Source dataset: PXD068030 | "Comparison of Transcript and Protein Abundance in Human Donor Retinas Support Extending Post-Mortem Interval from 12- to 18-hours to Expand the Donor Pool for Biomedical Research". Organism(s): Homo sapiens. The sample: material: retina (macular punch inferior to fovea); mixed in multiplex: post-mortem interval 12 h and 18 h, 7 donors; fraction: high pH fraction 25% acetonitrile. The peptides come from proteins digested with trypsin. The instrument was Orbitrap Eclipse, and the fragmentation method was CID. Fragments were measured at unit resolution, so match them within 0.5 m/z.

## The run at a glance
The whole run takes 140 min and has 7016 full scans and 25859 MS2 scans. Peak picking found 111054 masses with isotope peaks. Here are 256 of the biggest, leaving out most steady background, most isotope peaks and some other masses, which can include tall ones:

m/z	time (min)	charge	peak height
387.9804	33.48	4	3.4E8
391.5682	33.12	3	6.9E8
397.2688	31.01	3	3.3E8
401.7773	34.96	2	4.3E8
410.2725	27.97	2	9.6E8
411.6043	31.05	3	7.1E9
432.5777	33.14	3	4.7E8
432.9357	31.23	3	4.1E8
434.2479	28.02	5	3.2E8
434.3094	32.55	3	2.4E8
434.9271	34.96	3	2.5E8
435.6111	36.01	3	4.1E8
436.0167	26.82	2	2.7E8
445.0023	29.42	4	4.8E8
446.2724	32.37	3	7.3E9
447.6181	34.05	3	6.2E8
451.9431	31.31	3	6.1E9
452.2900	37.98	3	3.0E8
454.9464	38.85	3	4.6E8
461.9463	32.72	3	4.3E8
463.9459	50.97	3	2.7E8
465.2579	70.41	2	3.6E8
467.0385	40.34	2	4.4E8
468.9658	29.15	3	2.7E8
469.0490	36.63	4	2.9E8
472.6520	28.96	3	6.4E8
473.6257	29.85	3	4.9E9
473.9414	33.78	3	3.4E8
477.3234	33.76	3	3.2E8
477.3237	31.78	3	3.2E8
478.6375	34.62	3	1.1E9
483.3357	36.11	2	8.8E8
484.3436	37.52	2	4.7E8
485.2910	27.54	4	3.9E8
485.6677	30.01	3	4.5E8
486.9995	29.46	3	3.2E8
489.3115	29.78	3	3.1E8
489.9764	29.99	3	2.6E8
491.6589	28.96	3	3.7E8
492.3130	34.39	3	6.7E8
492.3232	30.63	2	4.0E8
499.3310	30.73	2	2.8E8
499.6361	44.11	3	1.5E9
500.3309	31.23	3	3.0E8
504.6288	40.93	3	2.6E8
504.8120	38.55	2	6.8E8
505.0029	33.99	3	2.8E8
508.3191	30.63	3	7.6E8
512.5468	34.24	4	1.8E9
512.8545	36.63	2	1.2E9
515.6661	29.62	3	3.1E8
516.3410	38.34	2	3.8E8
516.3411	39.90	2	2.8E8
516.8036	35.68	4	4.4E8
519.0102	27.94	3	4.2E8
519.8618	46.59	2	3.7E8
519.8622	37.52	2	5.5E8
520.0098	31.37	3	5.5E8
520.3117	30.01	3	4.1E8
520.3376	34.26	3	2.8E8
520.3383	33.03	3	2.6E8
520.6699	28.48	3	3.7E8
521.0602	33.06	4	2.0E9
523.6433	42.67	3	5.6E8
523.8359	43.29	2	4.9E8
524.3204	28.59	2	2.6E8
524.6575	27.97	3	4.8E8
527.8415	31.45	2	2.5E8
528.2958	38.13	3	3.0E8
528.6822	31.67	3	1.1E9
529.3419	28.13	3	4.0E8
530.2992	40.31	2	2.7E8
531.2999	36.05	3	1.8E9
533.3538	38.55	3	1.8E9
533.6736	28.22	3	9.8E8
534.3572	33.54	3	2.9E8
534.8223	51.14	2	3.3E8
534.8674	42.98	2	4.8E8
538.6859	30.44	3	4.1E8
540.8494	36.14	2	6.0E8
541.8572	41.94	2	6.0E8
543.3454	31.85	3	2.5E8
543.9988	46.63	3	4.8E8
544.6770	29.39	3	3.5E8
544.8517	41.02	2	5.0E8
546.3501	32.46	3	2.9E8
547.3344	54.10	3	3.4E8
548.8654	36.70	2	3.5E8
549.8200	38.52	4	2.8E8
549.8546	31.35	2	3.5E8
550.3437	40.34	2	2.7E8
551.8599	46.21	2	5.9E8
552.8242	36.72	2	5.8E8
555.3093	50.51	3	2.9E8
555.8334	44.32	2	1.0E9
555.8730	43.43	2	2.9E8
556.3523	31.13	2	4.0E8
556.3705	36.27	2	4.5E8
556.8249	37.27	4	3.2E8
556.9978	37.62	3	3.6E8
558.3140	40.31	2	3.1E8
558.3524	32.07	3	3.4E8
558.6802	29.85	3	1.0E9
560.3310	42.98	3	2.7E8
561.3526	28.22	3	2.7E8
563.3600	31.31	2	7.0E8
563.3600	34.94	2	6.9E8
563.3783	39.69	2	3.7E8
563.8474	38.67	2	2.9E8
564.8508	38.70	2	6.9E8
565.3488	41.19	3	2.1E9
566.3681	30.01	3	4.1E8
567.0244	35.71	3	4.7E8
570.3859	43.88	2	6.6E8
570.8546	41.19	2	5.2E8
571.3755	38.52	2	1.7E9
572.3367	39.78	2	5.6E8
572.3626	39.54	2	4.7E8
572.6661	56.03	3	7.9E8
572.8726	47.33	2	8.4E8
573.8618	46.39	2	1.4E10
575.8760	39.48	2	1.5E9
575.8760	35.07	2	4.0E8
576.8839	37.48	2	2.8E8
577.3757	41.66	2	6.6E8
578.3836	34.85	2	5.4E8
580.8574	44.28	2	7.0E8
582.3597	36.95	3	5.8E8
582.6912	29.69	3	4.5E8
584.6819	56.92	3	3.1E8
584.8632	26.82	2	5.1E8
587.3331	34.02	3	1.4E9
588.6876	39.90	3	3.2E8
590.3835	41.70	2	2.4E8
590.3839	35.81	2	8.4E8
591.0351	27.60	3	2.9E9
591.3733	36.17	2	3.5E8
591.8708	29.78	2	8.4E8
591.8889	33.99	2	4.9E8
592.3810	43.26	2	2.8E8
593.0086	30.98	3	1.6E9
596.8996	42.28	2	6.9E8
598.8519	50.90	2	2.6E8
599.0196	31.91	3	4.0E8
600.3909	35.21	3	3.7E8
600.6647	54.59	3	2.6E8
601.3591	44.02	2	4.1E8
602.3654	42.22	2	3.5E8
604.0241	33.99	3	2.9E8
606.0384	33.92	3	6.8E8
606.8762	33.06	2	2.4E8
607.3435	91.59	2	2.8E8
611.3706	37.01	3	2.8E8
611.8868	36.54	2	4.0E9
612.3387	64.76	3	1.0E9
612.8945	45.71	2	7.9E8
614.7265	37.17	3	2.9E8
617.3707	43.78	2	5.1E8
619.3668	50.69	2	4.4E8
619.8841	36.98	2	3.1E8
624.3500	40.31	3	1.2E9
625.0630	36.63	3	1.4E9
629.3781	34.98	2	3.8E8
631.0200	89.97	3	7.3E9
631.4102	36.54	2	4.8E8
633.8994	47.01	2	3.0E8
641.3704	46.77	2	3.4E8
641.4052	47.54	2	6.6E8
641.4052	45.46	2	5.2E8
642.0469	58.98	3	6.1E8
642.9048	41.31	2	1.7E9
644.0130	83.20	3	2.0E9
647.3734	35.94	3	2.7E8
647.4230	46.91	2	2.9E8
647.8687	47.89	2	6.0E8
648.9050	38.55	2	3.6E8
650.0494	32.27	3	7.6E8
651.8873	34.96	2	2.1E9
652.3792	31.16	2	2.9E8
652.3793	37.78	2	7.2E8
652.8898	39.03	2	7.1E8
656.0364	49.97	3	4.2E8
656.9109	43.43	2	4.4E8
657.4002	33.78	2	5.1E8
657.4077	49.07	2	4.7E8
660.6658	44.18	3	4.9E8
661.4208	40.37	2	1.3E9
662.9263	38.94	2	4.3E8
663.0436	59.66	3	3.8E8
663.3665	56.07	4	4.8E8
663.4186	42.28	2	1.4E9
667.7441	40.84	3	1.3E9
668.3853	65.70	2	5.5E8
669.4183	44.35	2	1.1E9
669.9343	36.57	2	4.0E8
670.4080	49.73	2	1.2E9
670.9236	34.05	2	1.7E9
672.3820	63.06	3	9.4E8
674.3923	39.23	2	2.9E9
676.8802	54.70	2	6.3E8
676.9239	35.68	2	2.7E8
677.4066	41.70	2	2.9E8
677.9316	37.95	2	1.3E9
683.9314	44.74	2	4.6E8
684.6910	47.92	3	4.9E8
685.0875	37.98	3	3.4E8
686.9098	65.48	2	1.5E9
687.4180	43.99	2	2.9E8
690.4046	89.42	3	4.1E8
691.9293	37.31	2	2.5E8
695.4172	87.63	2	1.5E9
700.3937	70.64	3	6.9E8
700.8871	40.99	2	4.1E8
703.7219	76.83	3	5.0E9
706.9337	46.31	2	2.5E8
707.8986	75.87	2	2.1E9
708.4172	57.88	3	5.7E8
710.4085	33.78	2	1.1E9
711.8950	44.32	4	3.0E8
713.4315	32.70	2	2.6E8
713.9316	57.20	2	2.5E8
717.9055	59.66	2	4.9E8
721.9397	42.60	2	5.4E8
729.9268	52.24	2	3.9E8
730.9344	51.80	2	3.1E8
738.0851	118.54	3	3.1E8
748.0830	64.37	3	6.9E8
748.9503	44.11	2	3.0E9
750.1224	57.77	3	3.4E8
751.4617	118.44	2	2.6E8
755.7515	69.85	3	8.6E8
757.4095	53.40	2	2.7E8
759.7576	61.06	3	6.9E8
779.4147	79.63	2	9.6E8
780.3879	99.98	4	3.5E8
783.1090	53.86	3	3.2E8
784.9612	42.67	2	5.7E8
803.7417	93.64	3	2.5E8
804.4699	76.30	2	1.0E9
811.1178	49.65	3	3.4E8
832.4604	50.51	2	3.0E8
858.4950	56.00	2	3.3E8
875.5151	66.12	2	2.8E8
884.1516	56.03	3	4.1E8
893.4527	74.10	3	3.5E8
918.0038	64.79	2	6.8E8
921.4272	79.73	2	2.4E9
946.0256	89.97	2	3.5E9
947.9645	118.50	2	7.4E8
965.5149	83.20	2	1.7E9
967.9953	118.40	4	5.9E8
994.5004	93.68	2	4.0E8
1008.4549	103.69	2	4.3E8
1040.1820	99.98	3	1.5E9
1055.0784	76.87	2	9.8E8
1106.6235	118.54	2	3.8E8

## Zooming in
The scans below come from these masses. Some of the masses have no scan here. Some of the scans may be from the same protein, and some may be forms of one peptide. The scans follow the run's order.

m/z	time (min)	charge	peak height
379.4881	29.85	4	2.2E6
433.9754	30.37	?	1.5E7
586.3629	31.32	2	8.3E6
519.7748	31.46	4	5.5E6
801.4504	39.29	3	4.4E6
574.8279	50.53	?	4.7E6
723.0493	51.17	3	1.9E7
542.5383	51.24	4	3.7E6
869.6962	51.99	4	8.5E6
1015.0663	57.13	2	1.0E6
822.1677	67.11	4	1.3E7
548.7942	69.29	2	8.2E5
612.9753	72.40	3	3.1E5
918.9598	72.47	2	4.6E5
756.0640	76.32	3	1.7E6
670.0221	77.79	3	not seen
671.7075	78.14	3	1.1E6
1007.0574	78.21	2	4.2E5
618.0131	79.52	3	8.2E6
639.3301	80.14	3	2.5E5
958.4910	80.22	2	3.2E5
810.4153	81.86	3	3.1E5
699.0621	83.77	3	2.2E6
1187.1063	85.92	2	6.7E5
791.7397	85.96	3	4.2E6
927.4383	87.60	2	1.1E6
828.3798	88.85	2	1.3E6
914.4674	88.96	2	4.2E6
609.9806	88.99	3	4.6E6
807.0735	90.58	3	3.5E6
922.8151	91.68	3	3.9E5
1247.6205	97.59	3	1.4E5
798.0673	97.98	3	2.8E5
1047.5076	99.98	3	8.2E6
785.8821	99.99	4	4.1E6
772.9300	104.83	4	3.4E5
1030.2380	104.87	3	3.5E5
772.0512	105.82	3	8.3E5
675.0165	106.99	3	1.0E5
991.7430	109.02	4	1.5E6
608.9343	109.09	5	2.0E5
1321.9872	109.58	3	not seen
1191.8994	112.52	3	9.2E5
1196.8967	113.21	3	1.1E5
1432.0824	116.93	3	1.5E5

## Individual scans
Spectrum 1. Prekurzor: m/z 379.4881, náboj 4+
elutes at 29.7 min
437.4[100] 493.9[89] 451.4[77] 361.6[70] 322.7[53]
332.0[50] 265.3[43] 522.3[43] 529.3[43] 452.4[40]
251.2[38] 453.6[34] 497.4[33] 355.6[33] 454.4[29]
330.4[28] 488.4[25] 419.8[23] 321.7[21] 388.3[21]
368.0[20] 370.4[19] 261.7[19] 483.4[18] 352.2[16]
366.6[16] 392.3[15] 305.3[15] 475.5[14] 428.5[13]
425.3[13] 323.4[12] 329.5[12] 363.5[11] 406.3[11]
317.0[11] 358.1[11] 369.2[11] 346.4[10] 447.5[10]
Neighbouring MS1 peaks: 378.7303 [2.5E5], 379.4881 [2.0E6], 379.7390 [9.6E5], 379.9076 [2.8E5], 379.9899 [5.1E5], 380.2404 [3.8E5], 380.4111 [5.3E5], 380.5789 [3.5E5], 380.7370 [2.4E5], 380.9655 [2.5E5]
Explained peaks: y1 (451.4), y2 (522.3), y5++ (437.4), y6++ (493.9), b1 (392.3), b2 (529.3), b2++ (265.3), b6++ (497.4)
Ranked matches:
* (+304.21)-SHILTHAK(+304.21), 99%

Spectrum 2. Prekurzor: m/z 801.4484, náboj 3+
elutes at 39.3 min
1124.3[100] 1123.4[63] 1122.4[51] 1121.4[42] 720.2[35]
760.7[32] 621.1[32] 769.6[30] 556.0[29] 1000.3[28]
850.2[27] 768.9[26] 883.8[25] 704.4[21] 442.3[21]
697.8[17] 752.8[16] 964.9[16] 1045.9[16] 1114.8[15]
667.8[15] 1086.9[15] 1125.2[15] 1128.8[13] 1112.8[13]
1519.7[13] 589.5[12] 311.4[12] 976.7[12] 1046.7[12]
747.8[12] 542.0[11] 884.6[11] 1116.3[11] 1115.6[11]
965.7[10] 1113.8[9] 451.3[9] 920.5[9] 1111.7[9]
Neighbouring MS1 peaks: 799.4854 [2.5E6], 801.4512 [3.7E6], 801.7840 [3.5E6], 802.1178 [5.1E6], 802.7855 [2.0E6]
Explained peaks: y1 (451.3), y2 (883.8), y2++ (442.3), y5++ (621.1), y9++ (850.2), y12++ (1000.3), b3 (589.5), b4 (704.4), b6 (920.5), b11 (1519.7), b11++ (760.7), b12++ (976.7), y2 M+1 (884.6)
Ranked matches:
* (+304.21)-VGQDSELENQDK(+304.21)K(+304.21), 99%

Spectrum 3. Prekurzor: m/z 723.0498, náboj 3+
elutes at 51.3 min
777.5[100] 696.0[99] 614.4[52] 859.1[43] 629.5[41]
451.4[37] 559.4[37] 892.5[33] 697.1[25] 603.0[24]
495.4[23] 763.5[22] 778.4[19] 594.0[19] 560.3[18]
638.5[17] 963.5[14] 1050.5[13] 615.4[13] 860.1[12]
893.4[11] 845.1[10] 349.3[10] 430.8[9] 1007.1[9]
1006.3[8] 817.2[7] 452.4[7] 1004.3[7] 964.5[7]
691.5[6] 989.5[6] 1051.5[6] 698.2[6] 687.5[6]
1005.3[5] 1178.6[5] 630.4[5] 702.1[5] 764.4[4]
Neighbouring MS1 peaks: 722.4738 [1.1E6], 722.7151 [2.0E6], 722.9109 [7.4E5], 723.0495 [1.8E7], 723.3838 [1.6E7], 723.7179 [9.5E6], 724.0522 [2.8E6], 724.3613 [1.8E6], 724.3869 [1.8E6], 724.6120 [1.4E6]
Explained peaks: y1 (451.4), y2 (614.4), y4 (892.5), y5 (963.5), y6 (1050.5), y7 (1178.6), b4++ (349.3), b5++ (430.8), b6 (989.5), b6++ (495.4), b7++ (559.4), b8++ (603.0), b9++ (638.5), b10++ (696.0), b12++ (859.1), b8-H2O++ (594.0), b9-H2O++ (629.5), y3 or b11++ (777.5), y1 M+1 (452.4), y2 M+1 (615.4), y4 M+1 (893.4), y5 M+1 (964.5), y6 M+1 (1051.5)
Ranked matches:
* (+304.21)-AIAHYEQSADYYK(+304.21), 99%

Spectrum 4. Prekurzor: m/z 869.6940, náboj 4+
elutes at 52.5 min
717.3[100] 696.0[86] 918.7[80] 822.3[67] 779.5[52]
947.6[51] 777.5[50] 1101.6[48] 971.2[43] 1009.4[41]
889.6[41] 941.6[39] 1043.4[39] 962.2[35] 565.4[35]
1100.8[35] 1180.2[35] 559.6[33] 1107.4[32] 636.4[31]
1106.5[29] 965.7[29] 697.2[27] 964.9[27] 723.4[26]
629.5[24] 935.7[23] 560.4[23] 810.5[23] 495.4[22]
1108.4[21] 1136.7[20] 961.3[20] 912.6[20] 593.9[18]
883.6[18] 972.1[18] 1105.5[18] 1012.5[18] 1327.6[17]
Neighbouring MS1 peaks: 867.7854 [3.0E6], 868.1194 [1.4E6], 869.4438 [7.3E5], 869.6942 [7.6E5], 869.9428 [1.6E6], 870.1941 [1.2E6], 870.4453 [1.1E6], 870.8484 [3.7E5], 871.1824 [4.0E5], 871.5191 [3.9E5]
Explained peaks: y2 (565.4), y3 (636.4), y4 (723.4), y5 (810.5), y7 (1012.5), y10 (1327.6), y12++ (962.2), y13++ (1043.4), y14++ (1100.8), y15++ (1136.7), y16++ (1180.2), b6++ (495.4), b7++ (559.6), b11++ (777.5), b13+++ (717.3), b16+++ (822.3), b18+++ (889.6), b19+++ (918.7), b20+++ (947.6), b21+++ (971.2), b22+++ (1009.4), b10++ or y13+++ (696.0)
Ranked matches:
* (+304.21)-AIAHYEQSADYYK(+304.21)GEESN(+0.98)SSANK(+304.21), 95%

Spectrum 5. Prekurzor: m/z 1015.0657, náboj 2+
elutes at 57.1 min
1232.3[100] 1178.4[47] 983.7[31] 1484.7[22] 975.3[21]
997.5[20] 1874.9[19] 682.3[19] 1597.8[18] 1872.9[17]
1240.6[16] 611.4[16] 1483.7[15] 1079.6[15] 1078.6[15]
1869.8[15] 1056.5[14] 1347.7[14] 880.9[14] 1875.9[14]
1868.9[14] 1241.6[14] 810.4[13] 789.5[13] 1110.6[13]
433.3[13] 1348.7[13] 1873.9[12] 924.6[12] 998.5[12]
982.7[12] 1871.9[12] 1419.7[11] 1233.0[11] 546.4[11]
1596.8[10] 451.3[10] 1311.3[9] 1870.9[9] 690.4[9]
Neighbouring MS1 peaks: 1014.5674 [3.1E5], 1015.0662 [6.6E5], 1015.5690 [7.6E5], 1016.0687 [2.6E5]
Explained peaks: y1 (451.3), y2 (611.4), y3 (682.3), y4 (810.4), y8 (1240.6), y11 (1483.7), y12 (1596.8), b1 (433.3), b2 (546.4), b4 (690.4), b5 (789.5), b10 (1347.7), a8 (1078.6), y8 M+1 (1241.6), b10 M+1 (1348.7)
Ranked matches:
* (+304.21)-QIGSVTESIQAC(+57.02)K(+304.21), 50%
* (+304.21)-QIGSVTESLQAC(+57.02)K(+304.21), 50%

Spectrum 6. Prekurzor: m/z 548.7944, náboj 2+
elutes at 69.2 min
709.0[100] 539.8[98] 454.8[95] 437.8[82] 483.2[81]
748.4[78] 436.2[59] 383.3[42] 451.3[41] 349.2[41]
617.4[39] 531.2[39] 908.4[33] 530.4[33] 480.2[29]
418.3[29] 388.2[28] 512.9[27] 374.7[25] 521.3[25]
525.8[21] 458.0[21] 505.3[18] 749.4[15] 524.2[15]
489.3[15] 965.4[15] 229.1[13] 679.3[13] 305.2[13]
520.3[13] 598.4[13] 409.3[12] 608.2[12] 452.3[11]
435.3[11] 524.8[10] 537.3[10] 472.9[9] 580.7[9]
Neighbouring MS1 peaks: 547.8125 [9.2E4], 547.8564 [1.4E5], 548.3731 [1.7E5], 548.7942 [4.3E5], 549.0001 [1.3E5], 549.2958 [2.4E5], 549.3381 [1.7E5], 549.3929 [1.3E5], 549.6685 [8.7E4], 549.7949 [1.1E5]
Explained peaks: y3 (349.2), y4 (480.2), y5 (608.2), y6 (679.3), b1 (418.3), b2 (489.3), b3 (617.4), b4 (748.4), b5 (908.4), b6 (965.4), prec-H2O++ (539.8), b4 M+1 (749.4)
Ranked matches:
* (+304.21)-LAQMC(+57.02)GL, 99%

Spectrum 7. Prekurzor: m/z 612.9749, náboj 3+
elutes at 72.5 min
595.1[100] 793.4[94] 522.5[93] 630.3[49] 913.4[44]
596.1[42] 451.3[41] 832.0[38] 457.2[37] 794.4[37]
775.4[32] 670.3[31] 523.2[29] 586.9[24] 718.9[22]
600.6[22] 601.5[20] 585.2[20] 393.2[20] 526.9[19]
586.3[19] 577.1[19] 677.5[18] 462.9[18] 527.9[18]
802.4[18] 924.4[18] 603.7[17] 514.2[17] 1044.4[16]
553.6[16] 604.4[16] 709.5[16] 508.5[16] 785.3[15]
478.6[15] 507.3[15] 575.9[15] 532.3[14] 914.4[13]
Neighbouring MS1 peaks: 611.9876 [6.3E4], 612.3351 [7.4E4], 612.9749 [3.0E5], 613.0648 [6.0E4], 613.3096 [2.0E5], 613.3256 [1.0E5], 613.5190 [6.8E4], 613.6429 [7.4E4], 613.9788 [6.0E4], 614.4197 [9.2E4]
Explained peaks: y5 (630.3), y6 (793.4), y7 (924.4), y7++ (462.9), y8++ (526.9), b2 (507.3), b3 (670.3), b4 (785.3), b5 (913.4), b6 (1044.4), b6++ (522.5), b9++ (718.9), b10++ (775.4), b11++ (832.0), y6 M+1 (794.4), b5 M+1 (914.4)
Ranked matches:
* (+304.21)-TTYDQMYNDLLR, 99%

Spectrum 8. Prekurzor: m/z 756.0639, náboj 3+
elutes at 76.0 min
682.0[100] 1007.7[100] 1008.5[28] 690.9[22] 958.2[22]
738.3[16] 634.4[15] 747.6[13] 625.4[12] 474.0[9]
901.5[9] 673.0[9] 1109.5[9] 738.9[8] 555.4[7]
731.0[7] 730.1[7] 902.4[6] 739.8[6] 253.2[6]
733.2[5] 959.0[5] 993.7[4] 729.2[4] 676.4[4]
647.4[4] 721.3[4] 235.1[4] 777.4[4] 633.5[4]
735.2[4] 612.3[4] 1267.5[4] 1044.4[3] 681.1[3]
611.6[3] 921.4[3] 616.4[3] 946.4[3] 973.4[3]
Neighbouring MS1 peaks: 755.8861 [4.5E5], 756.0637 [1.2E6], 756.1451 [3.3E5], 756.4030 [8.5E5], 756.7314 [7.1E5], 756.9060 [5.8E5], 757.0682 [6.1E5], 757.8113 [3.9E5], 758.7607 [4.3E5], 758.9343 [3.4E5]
Explained peaks: y2 (253.2), y9 (973.4), y10 (1044.4), b3 (676.4), b4 (747.6), b6 (946.4), b6++ (474.0), b7 (1109.5), b9++ (647.4), b14++ (901.5), b15++ (958.2), b16++ (1007.7), y2-H2O (235.1)
Ranked matches:
* (+304.21)-LEEAQAYLAAGQHDLVPH, 99%

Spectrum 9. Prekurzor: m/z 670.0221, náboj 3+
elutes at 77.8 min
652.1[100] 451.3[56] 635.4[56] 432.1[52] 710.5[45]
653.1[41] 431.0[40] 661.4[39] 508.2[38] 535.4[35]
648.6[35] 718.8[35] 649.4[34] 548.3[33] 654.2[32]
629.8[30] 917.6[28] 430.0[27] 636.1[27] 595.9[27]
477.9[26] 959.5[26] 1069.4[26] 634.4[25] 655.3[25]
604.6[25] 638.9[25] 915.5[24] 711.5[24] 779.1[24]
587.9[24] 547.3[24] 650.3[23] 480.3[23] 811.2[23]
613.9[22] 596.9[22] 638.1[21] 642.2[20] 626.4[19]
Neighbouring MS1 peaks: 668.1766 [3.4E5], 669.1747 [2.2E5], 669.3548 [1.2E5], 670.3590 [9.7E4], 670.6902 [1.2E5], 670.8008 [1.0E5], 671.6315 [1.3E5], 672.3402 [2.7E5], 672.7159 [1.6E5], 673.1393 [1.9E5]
Explained peaks: none
Ranked matches: no reliable match

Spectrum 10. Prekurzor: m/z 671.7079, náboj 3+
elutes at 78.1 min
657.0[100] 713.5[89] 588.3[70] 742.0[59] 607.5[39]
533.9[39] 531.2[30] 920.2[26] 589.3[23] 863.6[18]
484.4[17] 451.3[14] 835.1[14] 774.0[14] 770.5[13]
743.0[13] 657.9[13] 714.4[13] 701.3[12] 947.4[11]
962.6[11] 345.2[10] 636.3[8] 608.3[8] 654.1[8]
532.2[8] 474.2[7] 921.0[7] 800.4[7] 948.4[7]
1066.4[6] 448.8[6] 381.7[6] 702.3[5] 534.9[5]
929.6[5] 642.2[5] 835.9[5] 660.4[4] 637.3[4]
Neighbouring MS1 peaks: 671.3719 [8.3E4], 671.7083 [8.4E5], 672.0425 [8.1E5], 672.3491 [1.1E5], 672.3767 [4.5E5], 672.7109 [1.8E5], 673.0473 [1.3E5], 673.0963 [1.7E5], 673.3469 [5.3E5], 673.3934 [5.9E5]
Explained peaks: y3 (345.2), y5 (531.2), y6 (588.3), y7 (701.3), y8 (800.4), y9 (947.4), y13++ (636.3), b7++ (448.8), b8++ (484.4), b9 (1066.4), b9++ (533.9), b10++ (607.5), b11++ (657.0), b12++ (713.5), b13++ (742.0), b14++ (770.5), b15++ (835.1), b16++ (863.6), b17++ (920.2), y9-H2O (929.6), y5 M+1 (532.2), y6 M+1 (589.3), y7 M+1 (702.3), y9 M+1 (948.4)
Ranked matches:
* (+304.21)-GPPDAPGAVFVLGGEGLR, 90%

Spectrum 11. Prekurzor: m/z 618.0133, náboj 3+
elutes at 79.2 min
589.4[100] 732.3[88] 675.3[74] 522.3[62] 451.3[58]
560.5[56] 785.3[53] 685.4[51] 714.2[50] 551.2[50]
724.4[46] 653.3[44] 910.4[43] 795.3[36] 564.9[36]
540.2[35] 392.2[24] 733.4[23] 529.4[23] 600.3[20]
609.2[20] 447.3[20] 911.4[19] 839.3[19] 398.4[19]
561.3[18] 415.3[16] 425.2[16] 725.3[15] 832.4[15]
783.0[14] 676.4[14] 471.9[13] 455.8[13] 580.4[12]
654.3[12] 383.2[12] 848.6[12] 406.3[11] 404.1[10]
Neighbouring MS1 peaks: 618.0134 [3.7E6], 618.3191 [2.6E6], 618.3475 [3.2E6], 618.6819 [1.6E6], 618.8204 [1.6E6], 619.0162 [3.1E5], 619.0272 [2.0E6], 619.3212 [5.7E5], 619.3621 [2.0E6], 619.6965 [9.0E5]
Explained peaks: y3 (425.2), y4 (540.2), y5 (653.3), y6 (724.4), y7 (795.3), y7++ (398.4), y8 (910.4), y8++ (455.8), y11++ (589.4), b2 (447.3), b4 (675.3), b5 (732.3), b7++ (471.9), b8++ (529.4), b9++ (564.9), b10++ (600.3), b12++ (714.2), b13++ (783.0), b14++ (839.3), y11-H2O++ (580.4), y5 M+1 (654.3), b4 M+1 (676.4), y6 M+1 (725.3), b5 M+1 (733.4), y8 M+1 (911.4)
Ranked matches:
* (+304.21)-AALDGPLDAALDHLR, 99%

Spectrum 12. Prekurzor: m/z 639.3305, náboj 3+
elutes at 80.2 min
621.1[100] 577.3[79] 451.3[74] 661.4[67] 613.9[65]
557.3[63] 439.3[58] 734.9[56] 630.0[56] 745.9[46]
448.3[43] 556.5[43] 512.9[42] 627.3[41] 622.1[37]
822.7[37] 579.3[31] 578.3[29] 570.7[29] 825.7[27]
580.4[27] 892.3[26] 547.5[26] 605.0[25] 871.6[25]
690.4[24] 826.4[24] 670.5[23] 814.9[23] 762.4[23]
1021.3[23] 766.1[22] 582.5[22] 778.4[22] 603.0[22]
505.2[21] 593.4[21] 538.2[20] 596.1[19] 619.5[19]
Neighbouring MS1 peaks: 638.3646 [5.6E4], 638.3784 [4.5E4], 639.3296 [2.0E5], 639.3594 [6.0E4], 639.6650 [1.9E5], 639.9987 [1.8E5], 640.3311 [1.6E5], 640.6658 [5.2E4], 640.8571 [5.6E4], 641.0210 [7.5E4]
Explained peaks: y3 (448.3), y4 (577.3), y5 (690.4), y7 (892.3), y8 (1021.3), b7++ (512.9), b8++ (570.7), b9++ (613.9), b10++ (670.5), b11++ (734.9), b12++ (814.9), b13++ (871.6), b5-H2O (778.4)
Ranked matches:
* (+304.21)-FGSLSVEDSLEC(+57.02)LR, 90%

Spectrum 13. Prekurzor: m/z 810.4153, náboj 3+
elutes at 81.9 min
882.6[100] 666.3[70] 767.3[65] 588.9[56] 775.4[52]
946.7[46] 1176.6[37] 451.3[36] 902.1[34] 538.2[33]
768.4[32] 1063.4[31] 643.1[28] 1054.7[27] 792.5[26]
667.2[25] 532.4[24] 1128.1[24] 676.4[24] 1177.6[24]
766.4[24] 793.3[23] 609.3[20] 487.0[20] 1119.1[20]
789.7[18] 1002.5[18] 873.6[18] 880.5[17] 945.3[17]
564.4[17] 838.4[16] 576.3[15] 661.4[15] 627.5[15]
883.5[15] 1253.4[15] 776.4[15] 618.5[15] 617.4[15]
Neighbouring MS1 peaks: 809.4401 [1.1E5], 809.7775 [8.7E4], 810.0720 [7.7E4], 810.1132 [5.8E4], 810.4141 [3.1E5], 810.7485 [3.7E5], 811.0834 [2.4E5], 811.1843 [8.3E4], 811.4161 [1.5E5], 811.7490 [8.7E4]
Explained peaks: y4 (538.2), y5 (609.3), y6 (666.3), y7 (767.3), y8 (880.5), y13 (1253.4), y13++ (627.5), b3 (576.3), b7 (1063.4), b7++ (532.4), b8 (1176.6), b9++ (617.4), b13++ (775.4), b15++ (882.6), b17++ (946.7), b19++ (1054.7), b20++ (1128.1), b13-H2O++ (766.4), b15-H2O++ (873.6), b16-H2O++ (902.1), b20-H2O++ (1119.1), y6 M+1 (667.2), y7 M+1 (768.4), b8 M+1 (1177.6)
Ranked matches:
* (+304.21)-GITN(+0.98)LC(+57.02)VIGGDGSLTGADTFR, 85%
* other, 15%

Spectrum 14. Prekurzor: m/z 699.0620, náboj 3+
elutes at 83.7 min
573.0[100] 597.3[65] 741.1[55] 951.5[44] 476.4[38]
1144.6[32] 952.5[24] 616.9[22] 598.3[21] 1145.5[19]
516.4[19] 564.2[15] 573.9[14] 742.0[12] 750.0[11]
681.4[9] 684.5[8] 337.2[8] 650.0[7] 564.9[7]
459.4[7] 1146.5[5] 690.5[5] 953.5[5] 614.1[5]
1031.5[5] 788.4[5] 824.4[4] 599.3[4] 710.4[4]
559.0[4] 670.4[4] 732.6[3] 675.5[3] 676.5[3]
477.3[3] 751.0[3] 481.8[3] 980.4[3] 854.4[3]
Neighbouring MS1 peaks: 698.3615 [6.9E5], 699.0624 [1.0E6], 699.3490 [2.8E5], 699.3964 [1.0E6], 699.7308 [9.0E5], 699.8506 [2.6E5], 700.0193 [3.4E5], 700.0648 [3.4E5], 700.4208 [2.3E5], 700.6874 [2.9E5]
Explained peaks: y5 (597.3), y6 (710.4), y8 (854.4), y9 (951.5), y9++ (476.4), b3 (675.5), b4 (788.4), b6 (1031.5), b6++ (516.4), b7 (1144.6), b7++ (573.0), b9++ (650.0), b11++ (750.0), b10-H2O++ (684.5), b11-H2O++ (741.1), y5 M+1 (598.3), y9 M+1 (952.5), b7 M+1 (1145.5)
Ranked matches:
* (+304.21)-IQELENLPGSLPPDLR, 90%

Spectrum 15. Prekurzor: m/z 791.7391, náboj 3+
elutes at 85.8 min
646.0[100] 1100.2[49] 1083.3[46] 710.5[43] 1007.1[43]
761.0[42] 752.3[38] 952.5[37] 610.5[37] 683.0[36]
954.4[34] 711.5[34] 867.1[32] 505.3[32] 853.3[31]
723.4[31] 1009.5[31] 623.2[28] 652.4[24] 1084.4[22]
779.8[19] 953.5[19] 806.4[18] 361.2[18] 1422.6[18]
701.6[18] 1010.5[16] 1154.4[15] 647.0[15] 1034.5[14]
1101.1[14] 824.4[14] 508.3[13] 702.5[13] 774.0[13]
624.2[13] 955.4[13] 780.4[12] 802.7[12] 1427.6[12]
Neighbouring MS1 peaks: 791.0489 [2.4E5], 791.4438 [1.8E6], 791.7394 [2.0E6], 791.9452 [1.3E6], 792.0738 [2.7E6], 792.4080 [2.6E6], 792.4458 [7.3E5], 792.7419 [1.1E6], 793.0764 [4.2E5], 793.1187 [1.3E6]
Explained peaks: y2 (361.2), y3 (508.3), y4 (623.2), y5 (752.3), y6 (853.3), y7 (954.4), y8 (1083.3), y9 (1154.4), y11++ (683.0), b3 (652.4), b4 (723.4), b5 (824.4), b6 (952.5), b7 (1009.5), b7++ (505.3), b9++ (610.5), b10++ (646.0), b11++ (710.5), b12++ (761.0), b16++ (1007.1), b17++ (1100.2), b5-H2O (806.4), b11-H2O++ (701.6), b13-H2O++ (802.7), b14-H2O++ (867.1), y4 M+1 (624.2), b6 M+1 (953.5), y7 M+1 (955.4), b7 M+1 (1010.5), y8 M+1 (1084.4)
Ranked matches:
* (+304.21)-AYIATQGPLAETTEDFWR, 99%

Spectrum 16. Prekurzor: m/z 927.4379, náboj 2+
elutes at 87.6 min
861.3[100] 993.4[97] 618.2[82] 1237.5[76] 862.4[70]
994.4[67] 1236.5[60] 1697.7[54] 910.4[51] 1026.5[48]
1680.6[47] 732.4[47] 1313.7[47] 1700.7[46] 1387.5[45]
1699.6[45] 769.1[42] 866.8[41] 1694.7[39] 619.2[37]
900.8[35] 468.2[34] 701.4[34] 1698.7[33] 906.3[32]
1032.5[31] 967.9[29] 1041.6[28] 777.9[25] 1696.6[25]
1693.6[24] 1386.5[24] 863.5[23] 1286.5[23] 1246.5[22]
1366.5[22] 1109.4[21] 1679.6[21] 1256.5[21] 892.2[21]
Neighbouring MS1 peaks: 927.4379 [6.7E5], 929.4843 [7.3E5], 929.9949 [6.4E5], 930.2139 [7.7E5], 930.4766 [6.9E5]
Explained peaks: y5 (618.2), y8 (993.4), y11 (1386.5), b1 (468.2), b4 (861.3), b7 (1236.5), b11 (1679.6), y5 M+1 (619.2), b4 M+1 (862.4), y8 M+1 (994.4)
Ranked matches:
* (+304.21)-YMFDFLDEQADR, 90%

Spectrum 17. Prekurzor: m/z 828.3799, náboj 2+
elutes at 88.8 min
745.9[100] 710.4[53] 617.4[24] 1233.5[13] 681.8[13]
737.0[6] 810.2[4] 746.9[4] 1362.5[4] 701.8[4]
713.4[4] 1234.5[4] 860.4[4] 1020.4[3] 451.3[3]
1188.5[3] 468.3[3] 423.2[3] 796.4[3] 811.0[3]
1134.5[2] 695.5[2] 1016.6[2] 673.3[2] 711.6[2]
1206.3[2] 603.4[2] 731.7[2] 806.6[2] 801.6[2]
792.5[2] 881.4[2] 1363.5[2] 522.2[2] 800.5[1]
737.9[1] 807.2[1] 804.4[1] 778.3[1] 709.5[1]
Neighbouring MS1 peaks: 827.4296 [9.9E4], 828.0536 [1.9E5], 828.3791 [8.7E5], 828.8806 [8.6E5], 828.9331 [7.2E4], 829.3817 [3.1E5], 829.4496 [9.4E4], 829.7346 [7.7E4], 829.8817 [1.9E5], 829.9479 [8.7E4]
Explained peaks: y4 (423.2), y5 (522.2), y7 (796.4), y11 (1188.5), b1 (468.3), b4 (713.4), b5 (860.4), b6 (1020.4), b7 (1134.5), b8 (1233.5), b9 (1362.5), b4-H2O (695.5), b8 M+1 (1234.5), b9 M+1 (1363.5)
Ranked matches:
* (+304.21)-YGGMFC(+57.02)NVEGAF, 90%

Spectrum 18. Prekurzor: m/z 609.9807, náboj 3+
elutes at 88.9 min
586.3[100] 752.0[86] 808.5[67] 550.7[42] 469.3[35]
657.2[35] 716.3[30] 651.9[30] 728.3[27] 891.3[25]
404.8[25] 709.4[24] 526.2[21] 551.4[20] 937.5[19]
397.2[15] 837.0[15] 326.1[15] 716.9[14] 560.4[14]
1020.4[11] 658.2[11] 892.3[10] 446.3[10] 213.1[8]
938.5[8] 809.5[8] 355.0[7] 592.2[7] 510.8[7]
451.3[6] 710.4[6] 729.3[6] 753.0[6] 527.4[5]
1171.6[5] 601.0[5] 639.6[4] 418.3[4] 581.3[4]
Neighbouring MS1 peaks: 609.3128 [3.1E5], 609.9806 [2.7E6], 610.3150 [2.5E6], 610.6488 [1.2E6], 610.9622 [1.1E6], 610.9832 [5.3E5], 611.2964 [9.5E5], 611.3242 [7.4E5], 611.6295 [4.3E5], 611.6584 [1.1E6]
Explained peaks: y2 (213.1), y3 (326.1), y4 (397.2), y5 (526.2), y6 (657.2), y7 (728.3), y8 (891.3), y8++ (446.3), y9 (1020.4), y9++ (510.8), y10++ (560.4), b1 (418.3), b2 (581.3), b3 (709.4), b4++ (404.8), b5 (937.5), b5++ (469.3), b6++ (550.7), b7 (1171.6), b7++ (586.3), b8++ (651.9), b9++ (716.3), b10++ (752.0), b12++ (837.0), b4 or b11++ (808.5), y5 M+1 (527.4), y6 M+1 (658.2), b3 M+1 (710.4), y7 M+1 (729.3), y8 M+1 (892.3), b5 M+1 (938.5)
Ranked matches:
* (+304.21)-LYQVEYAMEAIGH, 99%

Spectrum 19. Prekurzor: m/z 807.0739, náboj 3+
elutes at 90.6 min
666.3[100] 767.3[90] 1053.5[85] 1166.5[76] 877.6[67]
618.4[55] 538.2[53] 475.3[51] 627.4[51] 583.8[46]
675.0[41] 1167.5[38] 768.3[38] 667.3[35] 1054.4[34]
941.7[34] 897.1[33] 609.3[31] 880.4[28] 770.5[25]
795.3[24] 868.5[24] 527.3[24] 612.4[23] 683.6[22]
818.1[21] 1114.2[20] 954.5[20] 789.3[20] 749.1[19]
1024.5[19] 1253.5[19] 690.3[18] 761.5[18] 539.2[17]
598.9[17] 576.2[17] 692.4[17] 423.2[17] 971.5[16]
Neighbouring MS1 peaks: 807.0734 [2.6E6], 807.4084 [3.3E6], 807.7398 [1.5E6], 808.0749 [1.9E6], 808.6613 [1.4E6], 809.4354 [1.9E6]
Compared with scan 13, the neutral mass is about 10.02 Da lighter. Shared peaks include scan 13's b3, y4, y5, y6, y7, y8, y13 and y13++. Moved by the same mass, divided by the ion's charge: scan 13's b7 to 1053.5, b7++ to 527.3, b8 to 1166.5, b9++ to 612.4, b13++ to 770.5.
Explained peaks: y3 (423.2), y4 (538.2), y5 (609.3), y6 (666.3), y7 (767.3), y8 (880.4), y10 (1024.5), y12++ (598.9), y13 (1253.5), y13++ (627.4), y14++ (683.6), b2 (475.3), b3 (576.2), b4 (690.3), b6 (954.5), b7 (1053.5), b7++ (527.3), b8 (1166.5), b9++ (612.4), b13++ (770.5), b15++ (877.6), b17++ (941.7), b13-H2O++ (761.5), b14-H2O++ (818.1), b15-H2O++ (868.5), b16-H2O++ (897.1), b20-H2O++ (1114.2), y4 M+1 (539.2), y6 M+1 (667.3), y7 M+1 (768.3), b7 M+1 (1054.4), b8 M+1 (1167.5)
Ranked matches:
* (+304.21)-GITNLC(+47.98)VIGGDGSLTGADTFR, 85%
* other, 15%

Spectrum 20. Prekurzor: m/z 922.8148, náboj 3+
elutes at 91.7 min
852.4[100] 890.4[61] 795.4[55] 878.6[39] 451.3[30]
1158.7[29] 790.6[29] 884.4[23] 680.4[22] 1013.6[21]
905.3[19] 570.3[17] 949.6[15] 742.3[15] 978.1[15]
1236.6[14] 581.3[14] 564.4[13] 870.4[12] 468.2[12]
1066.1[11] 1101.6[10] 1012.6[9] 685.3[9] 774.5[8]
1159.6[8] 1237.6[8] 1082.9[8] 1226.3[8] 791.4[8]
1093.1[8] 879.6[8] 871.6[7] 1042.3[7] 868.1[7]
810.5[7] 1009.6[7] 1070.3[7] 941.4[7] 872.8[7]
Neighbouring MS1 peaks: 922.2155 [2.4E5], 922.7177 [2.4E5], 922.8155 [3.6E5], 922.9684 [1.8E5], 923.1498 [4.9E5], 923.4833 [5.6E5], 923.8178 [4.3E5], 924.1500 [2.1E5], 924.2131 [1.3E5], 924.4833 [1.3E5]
Explained peaks: y1 (451.3), y2 (564.4), y4 (774.5), y5 (941.4), b6 (1009.6), b8 (1236.6), b12++ (790.6), b18++ (1158.7), y13-H2O++ (870.4), b17-H2O++ (1093.1), a5 (852.4), prec-H3PO4+++ (890.4), b8 M+1 (1237.6)
Ranked matches:
* (+304.21)-AIDIYEQVGTNAMDS(+79.97)PLLK(+304.21), 90%

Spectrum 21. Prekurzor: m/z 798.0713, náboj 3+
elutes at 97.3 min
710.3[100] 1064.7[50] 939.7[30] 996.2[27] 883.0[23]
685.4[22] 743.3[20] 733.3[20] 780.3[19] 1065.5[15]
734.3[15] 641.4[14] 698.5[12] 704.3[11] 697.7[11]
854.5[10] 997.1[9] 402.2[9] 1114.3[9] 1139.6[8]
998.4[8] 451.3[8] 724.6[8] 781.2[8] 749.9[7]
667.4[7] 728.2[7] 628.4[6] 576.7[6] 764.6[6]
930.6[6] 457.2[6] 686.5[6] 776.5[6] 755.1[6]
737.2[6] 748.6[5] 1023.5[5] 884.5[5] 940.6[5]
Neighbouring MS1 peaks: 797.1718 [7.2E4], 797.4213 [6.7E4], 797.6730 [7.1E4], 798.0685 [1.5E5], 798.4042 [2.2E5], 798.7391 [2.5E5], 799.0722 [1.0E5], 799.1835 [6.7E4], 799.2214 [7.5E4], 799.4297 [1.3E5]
Explained peaks: y3 (402.2), y5 (628.4), y6 (685.4), y8 (884.5), y9 (998.4), b4 (764.6), b6 (1023.5), b8++ (641.4), b9++ (697.7), b10++ (755.1), b12++ (854.5), b13++ (883.0), b14++ (939.7), b15++ (996.2), b16++ (1064.7), b17++ (1114.3), y6-H2O (667.4), b14-H2O++ (930.6), y6 M+1 (686.5)
Ranked matches:
* (+304.21)-EAMQC(+57.02)VEELNAQGLLHVF, 99%

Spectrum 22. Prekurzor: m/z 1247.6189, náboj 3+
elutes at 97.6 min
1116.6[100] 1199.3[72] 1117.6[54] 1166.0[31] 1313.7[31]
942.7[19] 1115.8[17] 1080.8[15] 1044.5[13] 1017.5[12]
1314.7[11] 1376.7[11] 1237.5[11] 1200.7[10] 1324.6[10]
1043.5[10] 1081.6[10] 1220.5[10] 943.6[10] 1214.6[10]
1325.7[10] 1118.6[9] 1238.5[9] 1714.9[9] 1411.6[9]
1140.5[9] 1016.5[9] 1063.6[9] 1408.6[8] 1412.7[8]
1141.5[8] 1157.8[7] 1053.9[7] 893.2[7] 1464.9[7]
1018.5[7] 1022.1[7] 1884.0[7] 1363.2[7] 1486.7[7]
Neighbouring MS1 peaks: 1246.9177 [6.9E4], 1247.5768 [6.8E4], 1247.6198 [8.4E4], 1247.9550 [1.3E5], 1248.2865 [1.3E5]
Explained peaks: y9 (1043.5), y10 (1140.5), y11 (1237.5), y12 (1324.6), y13 (1411.6), b6 (1017.5), b15 (1884.0), b15++ (942.7), b17++ (1080.8), b18++ (1115.8), b19++ (1166.0), y11-NH3 (1220.5), b6 M+1 (1018.5), y10 M+1 (1141.5), y11 M+1 (1238.5), y12 M+1 (1325.7), y13 M+1 (1412.7)
Ranked matches:
* (+304.21)-SYIEGYVPSQADVAVFEAVSSPPPADLC(+47.98)HALR, 35%
* other, 65%

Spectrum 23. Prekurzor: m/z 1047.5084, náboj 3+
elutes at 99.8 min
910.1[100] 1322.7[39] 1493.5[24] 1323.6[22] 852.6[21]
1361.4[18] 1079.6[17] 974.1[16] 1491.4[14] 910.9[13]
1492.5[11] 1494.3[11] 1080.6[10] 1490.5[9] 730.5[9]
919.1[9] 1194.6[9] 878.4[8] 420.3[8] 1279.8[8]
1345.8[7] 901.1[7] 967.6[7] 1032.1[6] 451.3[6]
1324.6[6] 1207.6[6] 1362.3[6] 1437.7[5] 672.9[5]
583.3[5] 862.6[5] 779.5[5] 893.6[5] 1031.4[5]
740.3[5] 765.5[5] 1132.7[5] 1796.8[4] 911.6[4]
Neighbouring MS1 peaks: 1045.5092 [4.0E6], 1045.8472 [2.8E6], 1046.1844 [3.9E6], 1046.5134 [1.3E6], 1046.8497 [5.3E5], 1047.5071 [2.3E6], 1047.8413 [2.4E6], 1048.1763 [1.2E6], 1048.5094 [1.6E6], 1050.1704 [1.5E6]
Explained peaks: y1 (451.3), y3 (765.5), y5 (893.6), y6 (1079.6), y7 (1194.6), y9 (1437.7), y12++ (910.1), y13++ (967.6), y14++ (1032.1), y19++ (1279.8), y20++ (1361.4), b1 (420.3), b2 (583.3), b4 (779.5), b5 (878.4), b8 (1207.6), b9 (1322.7), b14++ (974.1), b15++ (1031.4), b20++ (1345.8), y12-H2O++ (901.1), b12++ or y11-H2O++ (852.6), y6 M+1 (1080.6), b9 M+1 (1323.6)
Ranked matches:
* (+304.21)-DYPVVSIEDPFDQDDWGAWQK(+304.21) and a sodium ion in place of a proton (+21.982 Da), position not fixed by the fragments, 90%

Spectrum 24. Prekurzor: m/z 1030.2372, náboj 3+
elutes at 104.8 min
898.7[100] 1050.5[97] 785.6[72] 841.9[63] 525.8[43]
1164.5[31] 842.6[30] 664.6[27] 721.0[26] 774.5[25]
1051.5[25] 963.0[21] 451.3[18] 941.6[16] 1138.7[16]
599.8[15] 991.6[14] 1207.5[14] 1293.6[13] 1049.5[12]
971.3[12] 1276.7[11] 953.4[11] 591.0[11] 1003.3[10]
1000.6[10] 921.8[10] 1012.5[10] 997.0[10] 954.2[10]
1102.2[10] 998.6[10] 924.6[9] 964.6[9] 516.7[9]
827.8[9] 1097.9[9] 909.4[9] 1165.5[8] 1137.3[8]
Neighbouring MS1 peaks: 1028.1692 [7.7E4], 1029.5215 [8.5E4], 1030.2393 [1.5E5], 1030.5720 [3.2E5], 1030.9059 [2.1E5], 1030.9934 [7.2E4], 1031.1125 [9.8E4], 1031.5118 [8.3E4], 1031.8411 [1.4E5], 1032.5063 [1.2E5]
Explained peaks: y1 (451.3), y5 (953.4), y6 (1050.5), y6++ (525.8), y7 (1164.5), y8 (1293.6), b4 (774.5), b9++ (664.6), b10++ (721.0), b11++ (785.6), b12++ (841.9), b13++ (898.7), b14++ (963.0), y6 M+1 (1051.5), y7 M+1 (1165.5)
Ranked matches:
* (+304.21)-QEVLPLTLELEILENPPEEM(+15.99)K(+304.21), 90%

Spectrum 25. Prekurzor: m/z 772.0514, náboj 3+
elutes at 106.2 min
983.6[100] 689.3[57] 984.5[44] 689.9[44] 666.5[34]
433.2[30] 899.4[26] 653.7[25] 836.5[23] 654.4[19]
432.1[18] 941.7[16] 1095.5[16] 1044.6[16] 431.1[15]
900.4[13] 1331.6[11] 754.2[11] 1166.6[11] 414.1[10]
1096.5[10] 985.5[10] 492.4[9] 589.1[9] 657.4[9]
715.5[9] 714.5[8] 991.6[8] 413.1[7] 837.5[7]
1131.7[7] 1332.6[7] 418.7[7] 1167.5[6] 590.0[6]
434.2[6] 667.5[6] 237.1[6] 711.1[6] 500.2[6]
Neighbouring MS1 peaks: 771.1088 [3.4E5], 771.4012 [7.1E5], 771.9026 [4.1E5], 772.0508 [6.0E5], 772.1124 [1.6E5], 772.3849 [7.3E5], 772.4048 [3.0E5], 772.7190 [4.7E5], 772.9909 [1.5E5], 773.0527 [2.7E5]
Explained peaks: y2 (237.1), y4 (433.2), y12 (1331.6), b5 (836.5), b5++ (418.7), b6 (983.6), b6++ (492.4), b9++ (653.7), b14++ (941.7), y12-H2O++ (657.4), b10++ or b4 (689.3), y4 M+1 (434.2), b5 M+1 (837.5), b6 M+1 (984.5), y12 M+1 (1332.6)
Ranked matches:
* (+304.21)-AVDVFFPPEAQNDFPVAM(+15.99), 80%
* (+304.21)-AVDVFFPPEAQNDFP(+15.99)VAM, 10%

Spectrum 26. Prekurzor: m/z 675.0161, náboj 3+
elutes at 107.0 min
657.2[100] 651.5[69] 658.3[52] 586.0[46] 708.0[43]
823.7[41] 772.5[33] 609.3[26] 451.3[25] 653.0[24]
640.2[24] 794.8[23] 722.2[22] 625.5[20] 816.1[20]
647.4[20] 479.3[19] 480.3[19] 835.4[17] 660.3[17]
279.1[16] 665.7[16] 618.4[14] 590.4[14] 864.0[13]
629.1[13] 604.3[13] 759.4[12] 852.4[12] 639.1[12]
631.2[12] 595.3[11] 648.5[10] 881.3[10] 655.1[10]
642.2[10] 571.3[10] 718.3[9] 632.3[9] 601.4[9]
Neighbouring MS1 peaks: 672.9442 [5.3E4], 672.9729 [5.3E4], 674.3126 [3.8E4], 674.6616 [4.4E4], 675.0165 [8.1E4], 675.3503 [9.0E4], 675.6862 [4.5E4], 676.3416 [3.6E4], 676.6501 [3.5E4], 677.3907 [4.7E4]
Explained peaks: y2 (279.1), y5 (609.3), y6 (722.2), y7 (835.4), b4 (759.4), b8++ (595.3), b9++ (651.5), b10++ (708.0), b11++ (772.5), b12++ (816.1), b8-H2O++ (586.0), b13-H2O++ (864.0), a3 (618.4)
Ranked matches:
* (+304.21)-DPELWGSVLLESNPY, 90%

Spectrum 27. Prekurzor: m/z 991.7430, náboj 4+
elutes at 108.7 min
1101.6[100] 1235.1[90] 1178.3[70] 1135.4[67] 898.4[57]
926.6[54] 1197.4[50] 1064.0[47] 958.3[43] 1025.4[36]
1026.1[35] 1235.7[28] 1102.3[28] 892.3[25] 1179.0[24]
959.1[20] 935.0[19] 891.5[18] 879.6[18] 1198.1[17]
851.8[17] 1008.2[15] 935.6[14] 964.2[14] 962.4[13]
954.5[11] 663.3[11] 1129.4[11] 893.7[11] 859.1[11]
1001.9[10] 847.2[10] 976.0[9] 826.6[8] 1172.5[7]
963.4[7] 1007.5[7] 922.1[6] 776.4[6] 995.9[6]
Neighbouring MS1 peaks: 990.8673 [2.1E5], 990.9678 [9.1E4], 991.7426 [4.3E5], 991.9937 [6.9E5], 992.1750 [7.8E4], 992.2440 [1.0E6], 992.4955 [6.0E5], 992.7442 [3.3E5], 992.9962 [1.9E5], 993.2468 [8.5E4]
Explained peaks: y6 (663.3), y7 (776.4), y8 (891.5), y9 (962.4), y17++ (976.0), b15++ (958.3), b16++ (1007.5), b20+++ (859.1), b22+++ (935.0), b27+++ (1101.6), b29+++ (1178.3), y18++ or b25+++ (1025.4), b19-H2O++ or b30+++ (1197.4), y9 M+1 (963.4)
Ranked matches:
* (+304.21)-LEEAQAYLAAGQHDLVPHYYVESIADLTEGLED, 90%

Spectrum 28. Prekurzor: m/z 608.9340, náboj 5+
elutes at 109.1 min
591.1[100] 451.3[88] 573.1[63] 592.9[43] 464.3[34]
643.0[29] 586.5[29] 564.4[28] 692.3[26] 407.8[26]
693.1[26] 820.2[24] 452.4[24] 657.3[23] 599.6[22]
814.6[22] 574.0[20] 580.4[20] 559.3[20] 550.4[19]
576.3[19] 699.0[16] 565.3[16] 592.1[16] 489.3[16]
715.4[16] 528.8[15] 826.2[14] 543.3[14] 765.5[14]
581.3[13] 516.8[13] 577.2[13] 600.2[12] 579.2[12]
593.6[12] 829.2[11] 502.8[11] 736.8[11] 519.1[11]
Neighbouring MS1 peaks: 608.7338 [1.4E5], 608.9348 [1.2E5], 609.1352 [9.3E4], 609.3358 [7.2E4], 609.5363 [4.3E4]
Explained peaks: y1 (451.3), y2 (564.4), y7++ (592.9), y11++ (829.2), b2 (489.3), b3 (586.5), b4 (715.4), b5 (814.6), b6++ (464.3), y1 M+1 (452.4)
Ranked matches:
* (+304.21)-LAPEVLEDLVQNTEFSEQELK(+304.21) as its M+1 isotope, 98%

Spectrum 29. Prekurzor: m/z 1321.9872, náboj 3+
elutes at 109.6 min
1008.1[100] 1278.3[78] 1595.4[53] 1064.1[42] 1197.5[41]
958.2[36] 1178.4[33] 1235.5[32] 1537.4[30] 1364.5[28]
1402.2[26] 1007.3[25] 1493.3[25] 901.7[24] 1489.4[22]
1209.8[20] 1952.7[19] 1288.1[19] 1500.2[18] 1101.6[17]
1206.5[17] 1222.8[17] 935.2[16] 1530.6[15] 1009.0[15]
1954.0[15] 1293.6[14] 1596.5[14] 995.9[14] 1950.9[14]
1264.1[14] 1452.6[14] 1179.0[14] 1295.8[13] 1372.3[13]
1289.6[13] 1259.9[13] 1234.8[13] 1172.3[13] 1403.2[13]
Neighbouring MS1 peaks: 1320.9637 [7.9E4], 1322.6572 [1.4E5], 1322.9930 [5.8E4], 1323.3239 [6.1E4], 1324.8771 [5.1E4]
Same neutral mass as scan 27, at another charge. Shared peaks include scan 27's b15++, b22+++, b27+++ and b29+++.
Explained peaks: y17 (1950.9), b8 (1222.8), b9 (1293.6), b14++ (901.7), b15++ (958.2), b19++ (1206.5), b20++ (1288.1), b22++ (1402.2), b22+++ (935.2), b25++ (1537.4), b27+++ (1101.6), b29+++ (1178.4), b31+++ (1234.8)
Ranked matches:
* (+304.21)-LEEAQAYLAAGQHDLVPHYYVESIADLTEGLED, 90%

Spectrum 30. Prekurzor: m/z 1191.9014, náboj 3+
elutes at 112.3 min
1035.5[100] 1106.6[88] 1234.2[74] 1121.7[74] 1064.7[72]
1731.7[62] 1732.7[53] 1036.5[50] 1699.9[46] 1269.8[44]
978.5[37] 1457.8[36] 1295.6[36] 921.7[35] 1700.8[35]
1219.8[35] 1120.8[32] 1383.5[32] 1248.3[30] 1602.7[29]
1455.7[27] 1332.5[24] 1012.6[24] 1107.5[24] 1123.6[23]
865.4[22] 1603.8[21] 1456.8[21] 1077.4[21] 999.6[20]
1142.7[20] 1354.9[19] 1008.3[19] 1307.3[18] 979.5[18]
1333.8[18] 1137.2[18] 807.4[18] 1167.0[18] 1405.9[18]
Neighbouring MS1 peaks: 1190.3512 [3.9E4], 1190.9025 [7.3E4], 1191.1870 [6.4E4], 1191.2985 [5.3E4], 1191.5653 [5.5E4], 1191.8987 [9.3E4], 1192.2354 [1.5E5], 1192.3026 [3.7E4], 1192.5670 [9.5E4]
Explained peaks: y6 (807.4), y8 (978.5), y9 (1035.5), y10 (1106.6), y11 (1219.8), y17++ (921.7), b9 (1295.6), b10 (1455.7), b11 (1602.7), b12 (1731.7), b15++ (1008.3), b16++ (1064.7), b19++ (1234.2), b20++ (1269.8), b23++ (1383.5), b28++ (1699.9), y8 M+1 (979.5), y9 M+1 (1036.5), y10 M+1 (1107.5), b10 M+1 (1456.8), b11 M+1 (1603.8), b12 M+1 (1732.7)
Ranked matches:
* (+304.21)-N(+0.98)GMQGDC(+57.02)NLC(+57.02)FEPDALLLIAGGNFEDQLR as its M+1 isotope, 80%
* (+304.21)-NGMQGDC(+57.02)N(+0.98)LC(+57.02)FEPDALLLIAGGNFEDQLR as its M+1 isotope, 10%

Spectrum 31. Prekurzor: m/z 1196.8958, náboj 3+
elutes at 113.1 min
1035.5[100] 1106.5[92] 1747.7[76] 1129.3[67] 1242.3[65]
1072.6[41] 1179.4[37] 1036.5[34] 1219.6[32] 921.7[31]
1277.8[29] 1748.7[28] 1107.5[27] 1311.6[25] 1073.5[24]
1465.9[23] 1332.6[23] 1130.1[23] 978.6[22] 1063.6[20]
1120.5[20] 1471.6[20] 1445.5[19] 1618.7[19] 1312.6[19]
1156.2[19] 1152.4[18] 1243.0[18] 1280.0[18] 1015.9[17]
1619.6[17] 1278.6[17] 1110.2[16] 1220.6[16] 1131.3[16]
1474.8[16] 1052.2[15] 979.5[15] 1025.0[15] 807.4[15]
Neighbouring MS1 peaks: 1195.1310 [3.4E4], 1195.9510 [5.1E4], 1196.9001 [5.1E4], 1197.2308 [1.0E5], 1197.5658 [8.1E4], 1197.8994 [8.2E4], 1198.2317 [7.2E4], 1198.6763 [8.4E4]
Explained peaks: y6 (807.4), y8 (978.6), y9 (1035.5), y10 (1106.5), y11 (1219.6), y12 (1332.6), y17++ (921.7), b9 (1311.6), b10 (1471.6), b11 (1618.7), b12 (1747.7), b15++ (1015.9), b16++ (1072.6), b17++ (1129.3), b19++ (1242.3), b20++ (1277.8), b16-H2O++ (1063.6), y8 M+1 (979.5), y9 M+1 (1036.5), y10 M+1 (1107.5), y11 M+1 (1220.6), b9 M+1 (1312.6), b11 M+1 (1619.6), b12 M+1 (1748.7)
Ranked matches:
* (+304.21)-N(+0.98)GM(+15.99)QGDC(+57.02)NLC(+57.02)FEPDALLLIAGGNFEDQLR, 80%
* (+304.21)-NGM(+15.99)QGDC(+57.02)N(+0.98)LC(+57.02)FEPDALLLIAGGNFEDQLR, 5%
* other, 15%

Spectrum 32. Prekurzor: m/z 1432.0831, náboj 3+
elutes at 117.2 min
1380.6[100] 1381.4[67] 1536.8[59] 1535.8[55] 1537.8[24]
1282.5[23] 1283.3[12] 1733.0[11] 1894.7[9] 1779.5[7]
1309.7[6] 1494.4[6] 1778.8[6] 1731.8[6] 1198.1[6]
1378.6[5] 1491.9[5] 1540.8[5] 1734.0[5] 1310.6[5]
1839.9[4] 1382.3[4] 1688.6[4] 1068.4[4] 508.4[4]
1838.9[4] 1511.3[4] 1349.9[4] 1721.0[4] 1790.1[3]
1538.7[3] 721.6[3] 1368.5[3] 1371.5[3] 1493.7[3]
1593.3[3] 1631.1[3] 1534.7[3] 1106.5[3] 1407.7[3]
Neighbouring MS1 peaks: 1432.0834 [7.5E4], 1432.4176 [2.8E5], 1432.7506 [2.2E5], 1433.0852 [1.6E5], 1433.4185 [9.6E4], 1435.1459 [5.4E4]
Explained peaks: y2 (508.4), y5 (721.6), y12 (1491.9), y23++ (1282.5), y25++ (1380.6), y27++ (1493.7), b7 (1068.4), b9 (1309.7), b11 (1535.8), b13 (1731.8), y25-H2O++ (1371.5), y28-H2O++ (1540.8), b9 M+1 (1310.6), b11 M+1 (1536.8)
Ranked matches:
* (+304.21)-AEDGFEDQILIPVPAPAGGDDDYIEQTLVTVAAAGK(+304.21), 60%
* other, 40%

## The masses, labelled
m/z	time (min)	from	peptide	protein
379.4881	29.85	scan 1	(+304.21)-SHILTHAK(+304.21)	YY1
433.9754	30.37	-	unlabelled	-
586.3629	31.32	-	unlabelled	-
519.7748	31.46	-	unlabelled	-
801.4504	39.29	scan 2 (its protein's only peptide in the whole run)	(+304.21)-VGQDSELENQDK(+304.21)K(+304.21)	DYNC1I1 (rests on one peptide)
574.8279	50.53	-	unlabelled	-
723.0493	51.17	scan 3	(+304.21)-AIAHYEQSADYYK(+304.21)	NAPA (or a close relative)
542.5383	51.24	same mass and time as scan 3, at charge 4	(+304.21)-AIAHYEQSADYYK(+304.21)	NAPA (or a close relative)
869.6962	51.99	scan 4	(+304.21)-AIAHYEQSADYYK(+304.21)GEESN(+0.98)SSANK(+304.21)	NAPA (or a close relative)
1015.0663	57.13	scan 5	(+304.21)-QIGSVTESIQAC(+57.02)K(+304.21) (I or L uncertain)	ENO1 (or a close relative)
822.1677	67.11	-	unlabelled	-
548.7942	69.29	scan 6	(+304.21)-LAQMC(+57.02)GL	CLTC
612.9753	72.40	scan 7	(+304.21)-TTYDQMYNDLLR	SSU72
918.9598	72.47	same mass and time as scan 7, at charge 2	(+304.21)-TTYDQMYNDLLR	SSU72
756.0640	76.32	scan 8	(+304.21)-LEEAQAYLAAGQHDLVPH	PDXP (or a close relative)
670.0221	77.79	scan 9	unlabelled	-
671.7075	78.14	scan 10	(+304.21)-GPPDAPGAVFVLGGEGLR	PDXP
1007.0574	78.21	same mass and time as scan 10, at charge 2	(+304.21)-GPPDAPGAVFVLGGEGLR	PDXP
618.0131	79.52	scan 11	(+304.21)-AALDGPLDAALDHLR	KIF1A
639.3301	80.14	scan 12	(+304.21)-FGSLSVEDSLEC(+57.02)LR	CLTC
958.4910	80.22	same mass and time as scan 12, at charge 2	(+304.21)-FGSLSVEDSLEC(+57.02)LR	CLTC
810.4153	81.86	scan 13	(+304.21)-GITN(+0.98)LC(+57.02)VIGGDGSLTGADTFR	PFKM
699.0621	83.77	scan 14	(+304.21)-IQELENLPGSLPPDLR	SMARCA2
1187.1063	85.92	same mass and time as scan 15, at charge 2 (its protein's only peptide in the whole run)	(+304.21)-AYIATQGPLAETTEDFWR	PTPRS (or a close relative) (rests on one peptide)
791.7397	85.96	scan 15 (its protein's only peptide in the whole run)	(+304.21)-AYIATQGPLAETTEDFWR	PTPRS (or a close relative) (rests on one peptide)
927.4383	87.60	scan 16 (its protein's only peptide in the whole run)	(+304.21)-YMFDFLDEQADR	PLXNA2 (rests on one peptide)
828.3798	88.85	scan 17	(+304.21)-YGGMFC(+57.02)NVEGAF	DPYSL3
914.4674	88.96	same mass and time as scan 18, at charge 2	(+304.21)-LYQVEYAMEAIGH	PSMA4
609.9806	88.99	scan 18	(+304.21)-LYQVEYAMEAIGH	PSMA4
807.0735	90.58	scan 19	(+304.21)-GITNLC(+47.98)VIGGDGSLTGADTFR	PFKM
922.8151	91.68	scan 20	(+304.21)-AIDIYEQVGTNAMDS(+79.97)PLLK(+304.21)	NAPA
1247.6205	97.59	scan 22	(+304.21)-SYIEGYVPSQADVAVFEAVSSPPPADLC(+47.98)HALR (only a guess)	EEF1B2, if the peptide is right
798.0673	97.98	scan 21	(+304.21)-EAMQC(+57.02)VEELNAQGLLHVF	EIF4G3
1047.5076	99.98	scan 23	(+304.21)-DYPVVSIEDPFDQDDWGAWQK(+304.21) with a sodium ion in place of a proton (+21.982 Da); the site is not settled	ENO1
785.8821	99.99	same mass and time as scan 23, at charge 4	(+304.21)-DYPVVSIEDPFDQDDWGAWQK(+304.21) plus a sodium ion in place of a proton (+21.982 Da), site not determined	ENO1
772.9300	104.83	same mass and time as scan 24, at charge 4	(+304.21)-QEVLPLTLELEILENPPEEM(+15.99)K(+304.21)	EIF4G3
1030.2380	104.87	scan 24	(+304.21)-QEVLPLTLELEILENPPEEM(+15.99)K(+304.21)	EIF4G3
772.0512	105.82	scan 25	(+304.21)-AVDVFFPPEAQNDFPVAM(+15.99) (site uncertain)	CLTC (or a close relative)
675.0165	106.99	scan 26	(+304.21)-DPELWGSVLLESNPY	CLTC
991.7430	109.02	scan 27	(+304.21)-LEEAQAYLAAGQHDLVPHYYVESIADLTEGLED	PDXP (or a close relative)
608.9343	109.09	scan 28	(+304.21)-LAPEVLEDLVQNTEFSEQELK(+304.21) as its M+1 isotope	HPCAL4
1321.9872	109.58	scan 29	(+304.21)-LEEAQAYLAAGQHDLVPHYYVESIADLTEGLED	PDXP (or a close relative)
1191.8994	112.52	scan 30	(+304.21)-N(+0.98)GMQGDC(+57.02)NLC(+57.02)FEPDALLLIAGGNFEDQLR as its M+1 isotope (uncertain)	SLC39A12
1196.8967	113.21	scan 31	(+304.21)-N(+0.98)GM(+15.99)QGDC(+57.02)NLC(+57.02)FEPDALLLIAGGNFEDQLR (site uncertain)	SLC39A12
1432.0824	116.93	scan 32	(+304.21)-AEDGFEDQILIPVPAPAGGDDDYIEQTLVTVAAAGK(+304.21) (uncertain)	YY1, if the peptide is right

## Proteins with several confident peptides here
- Scans 3, 4 and 20: 3 peptides of Alpha-soluble NSF attachment protein (NAPA, P54920). These scans cover residues 141-163 and 181-199 of its 295 residues. 2 of the peptides could also come from a close relative.
- Scans 5 and 23: 2 peptides of Alpha-enolase (ENO1, P06733). These scans cover residues 286-306 and 346-358 of its 434 residues. 1 of the peptides could also come from a close relative.
- Scans 6, 12, 25 and 26: 4 peptides of Clathrin heavy chain 1 (CLTC, Q00610). These scans cover residues 247-264, 655-668, 952-966 and 1268-1274 of its 1675 residues. 1 of the peptides could also come from a close relative.
- Scans 8, 10, 27 and 29: 3 peptides of Chronophin (PDXP, Q96GD0). These scans cover residues 102-119 and 264-296 of its 296 residues. 2 of the peptides could also come from a close relative.
- Scans 21 and 24: 2 peptides of Eukaryotic translation initiation factor 4 gamma 3 (EIF4G3, O43432). These scans cover residues 378-398 and 1241-1258 of its 1585 residues.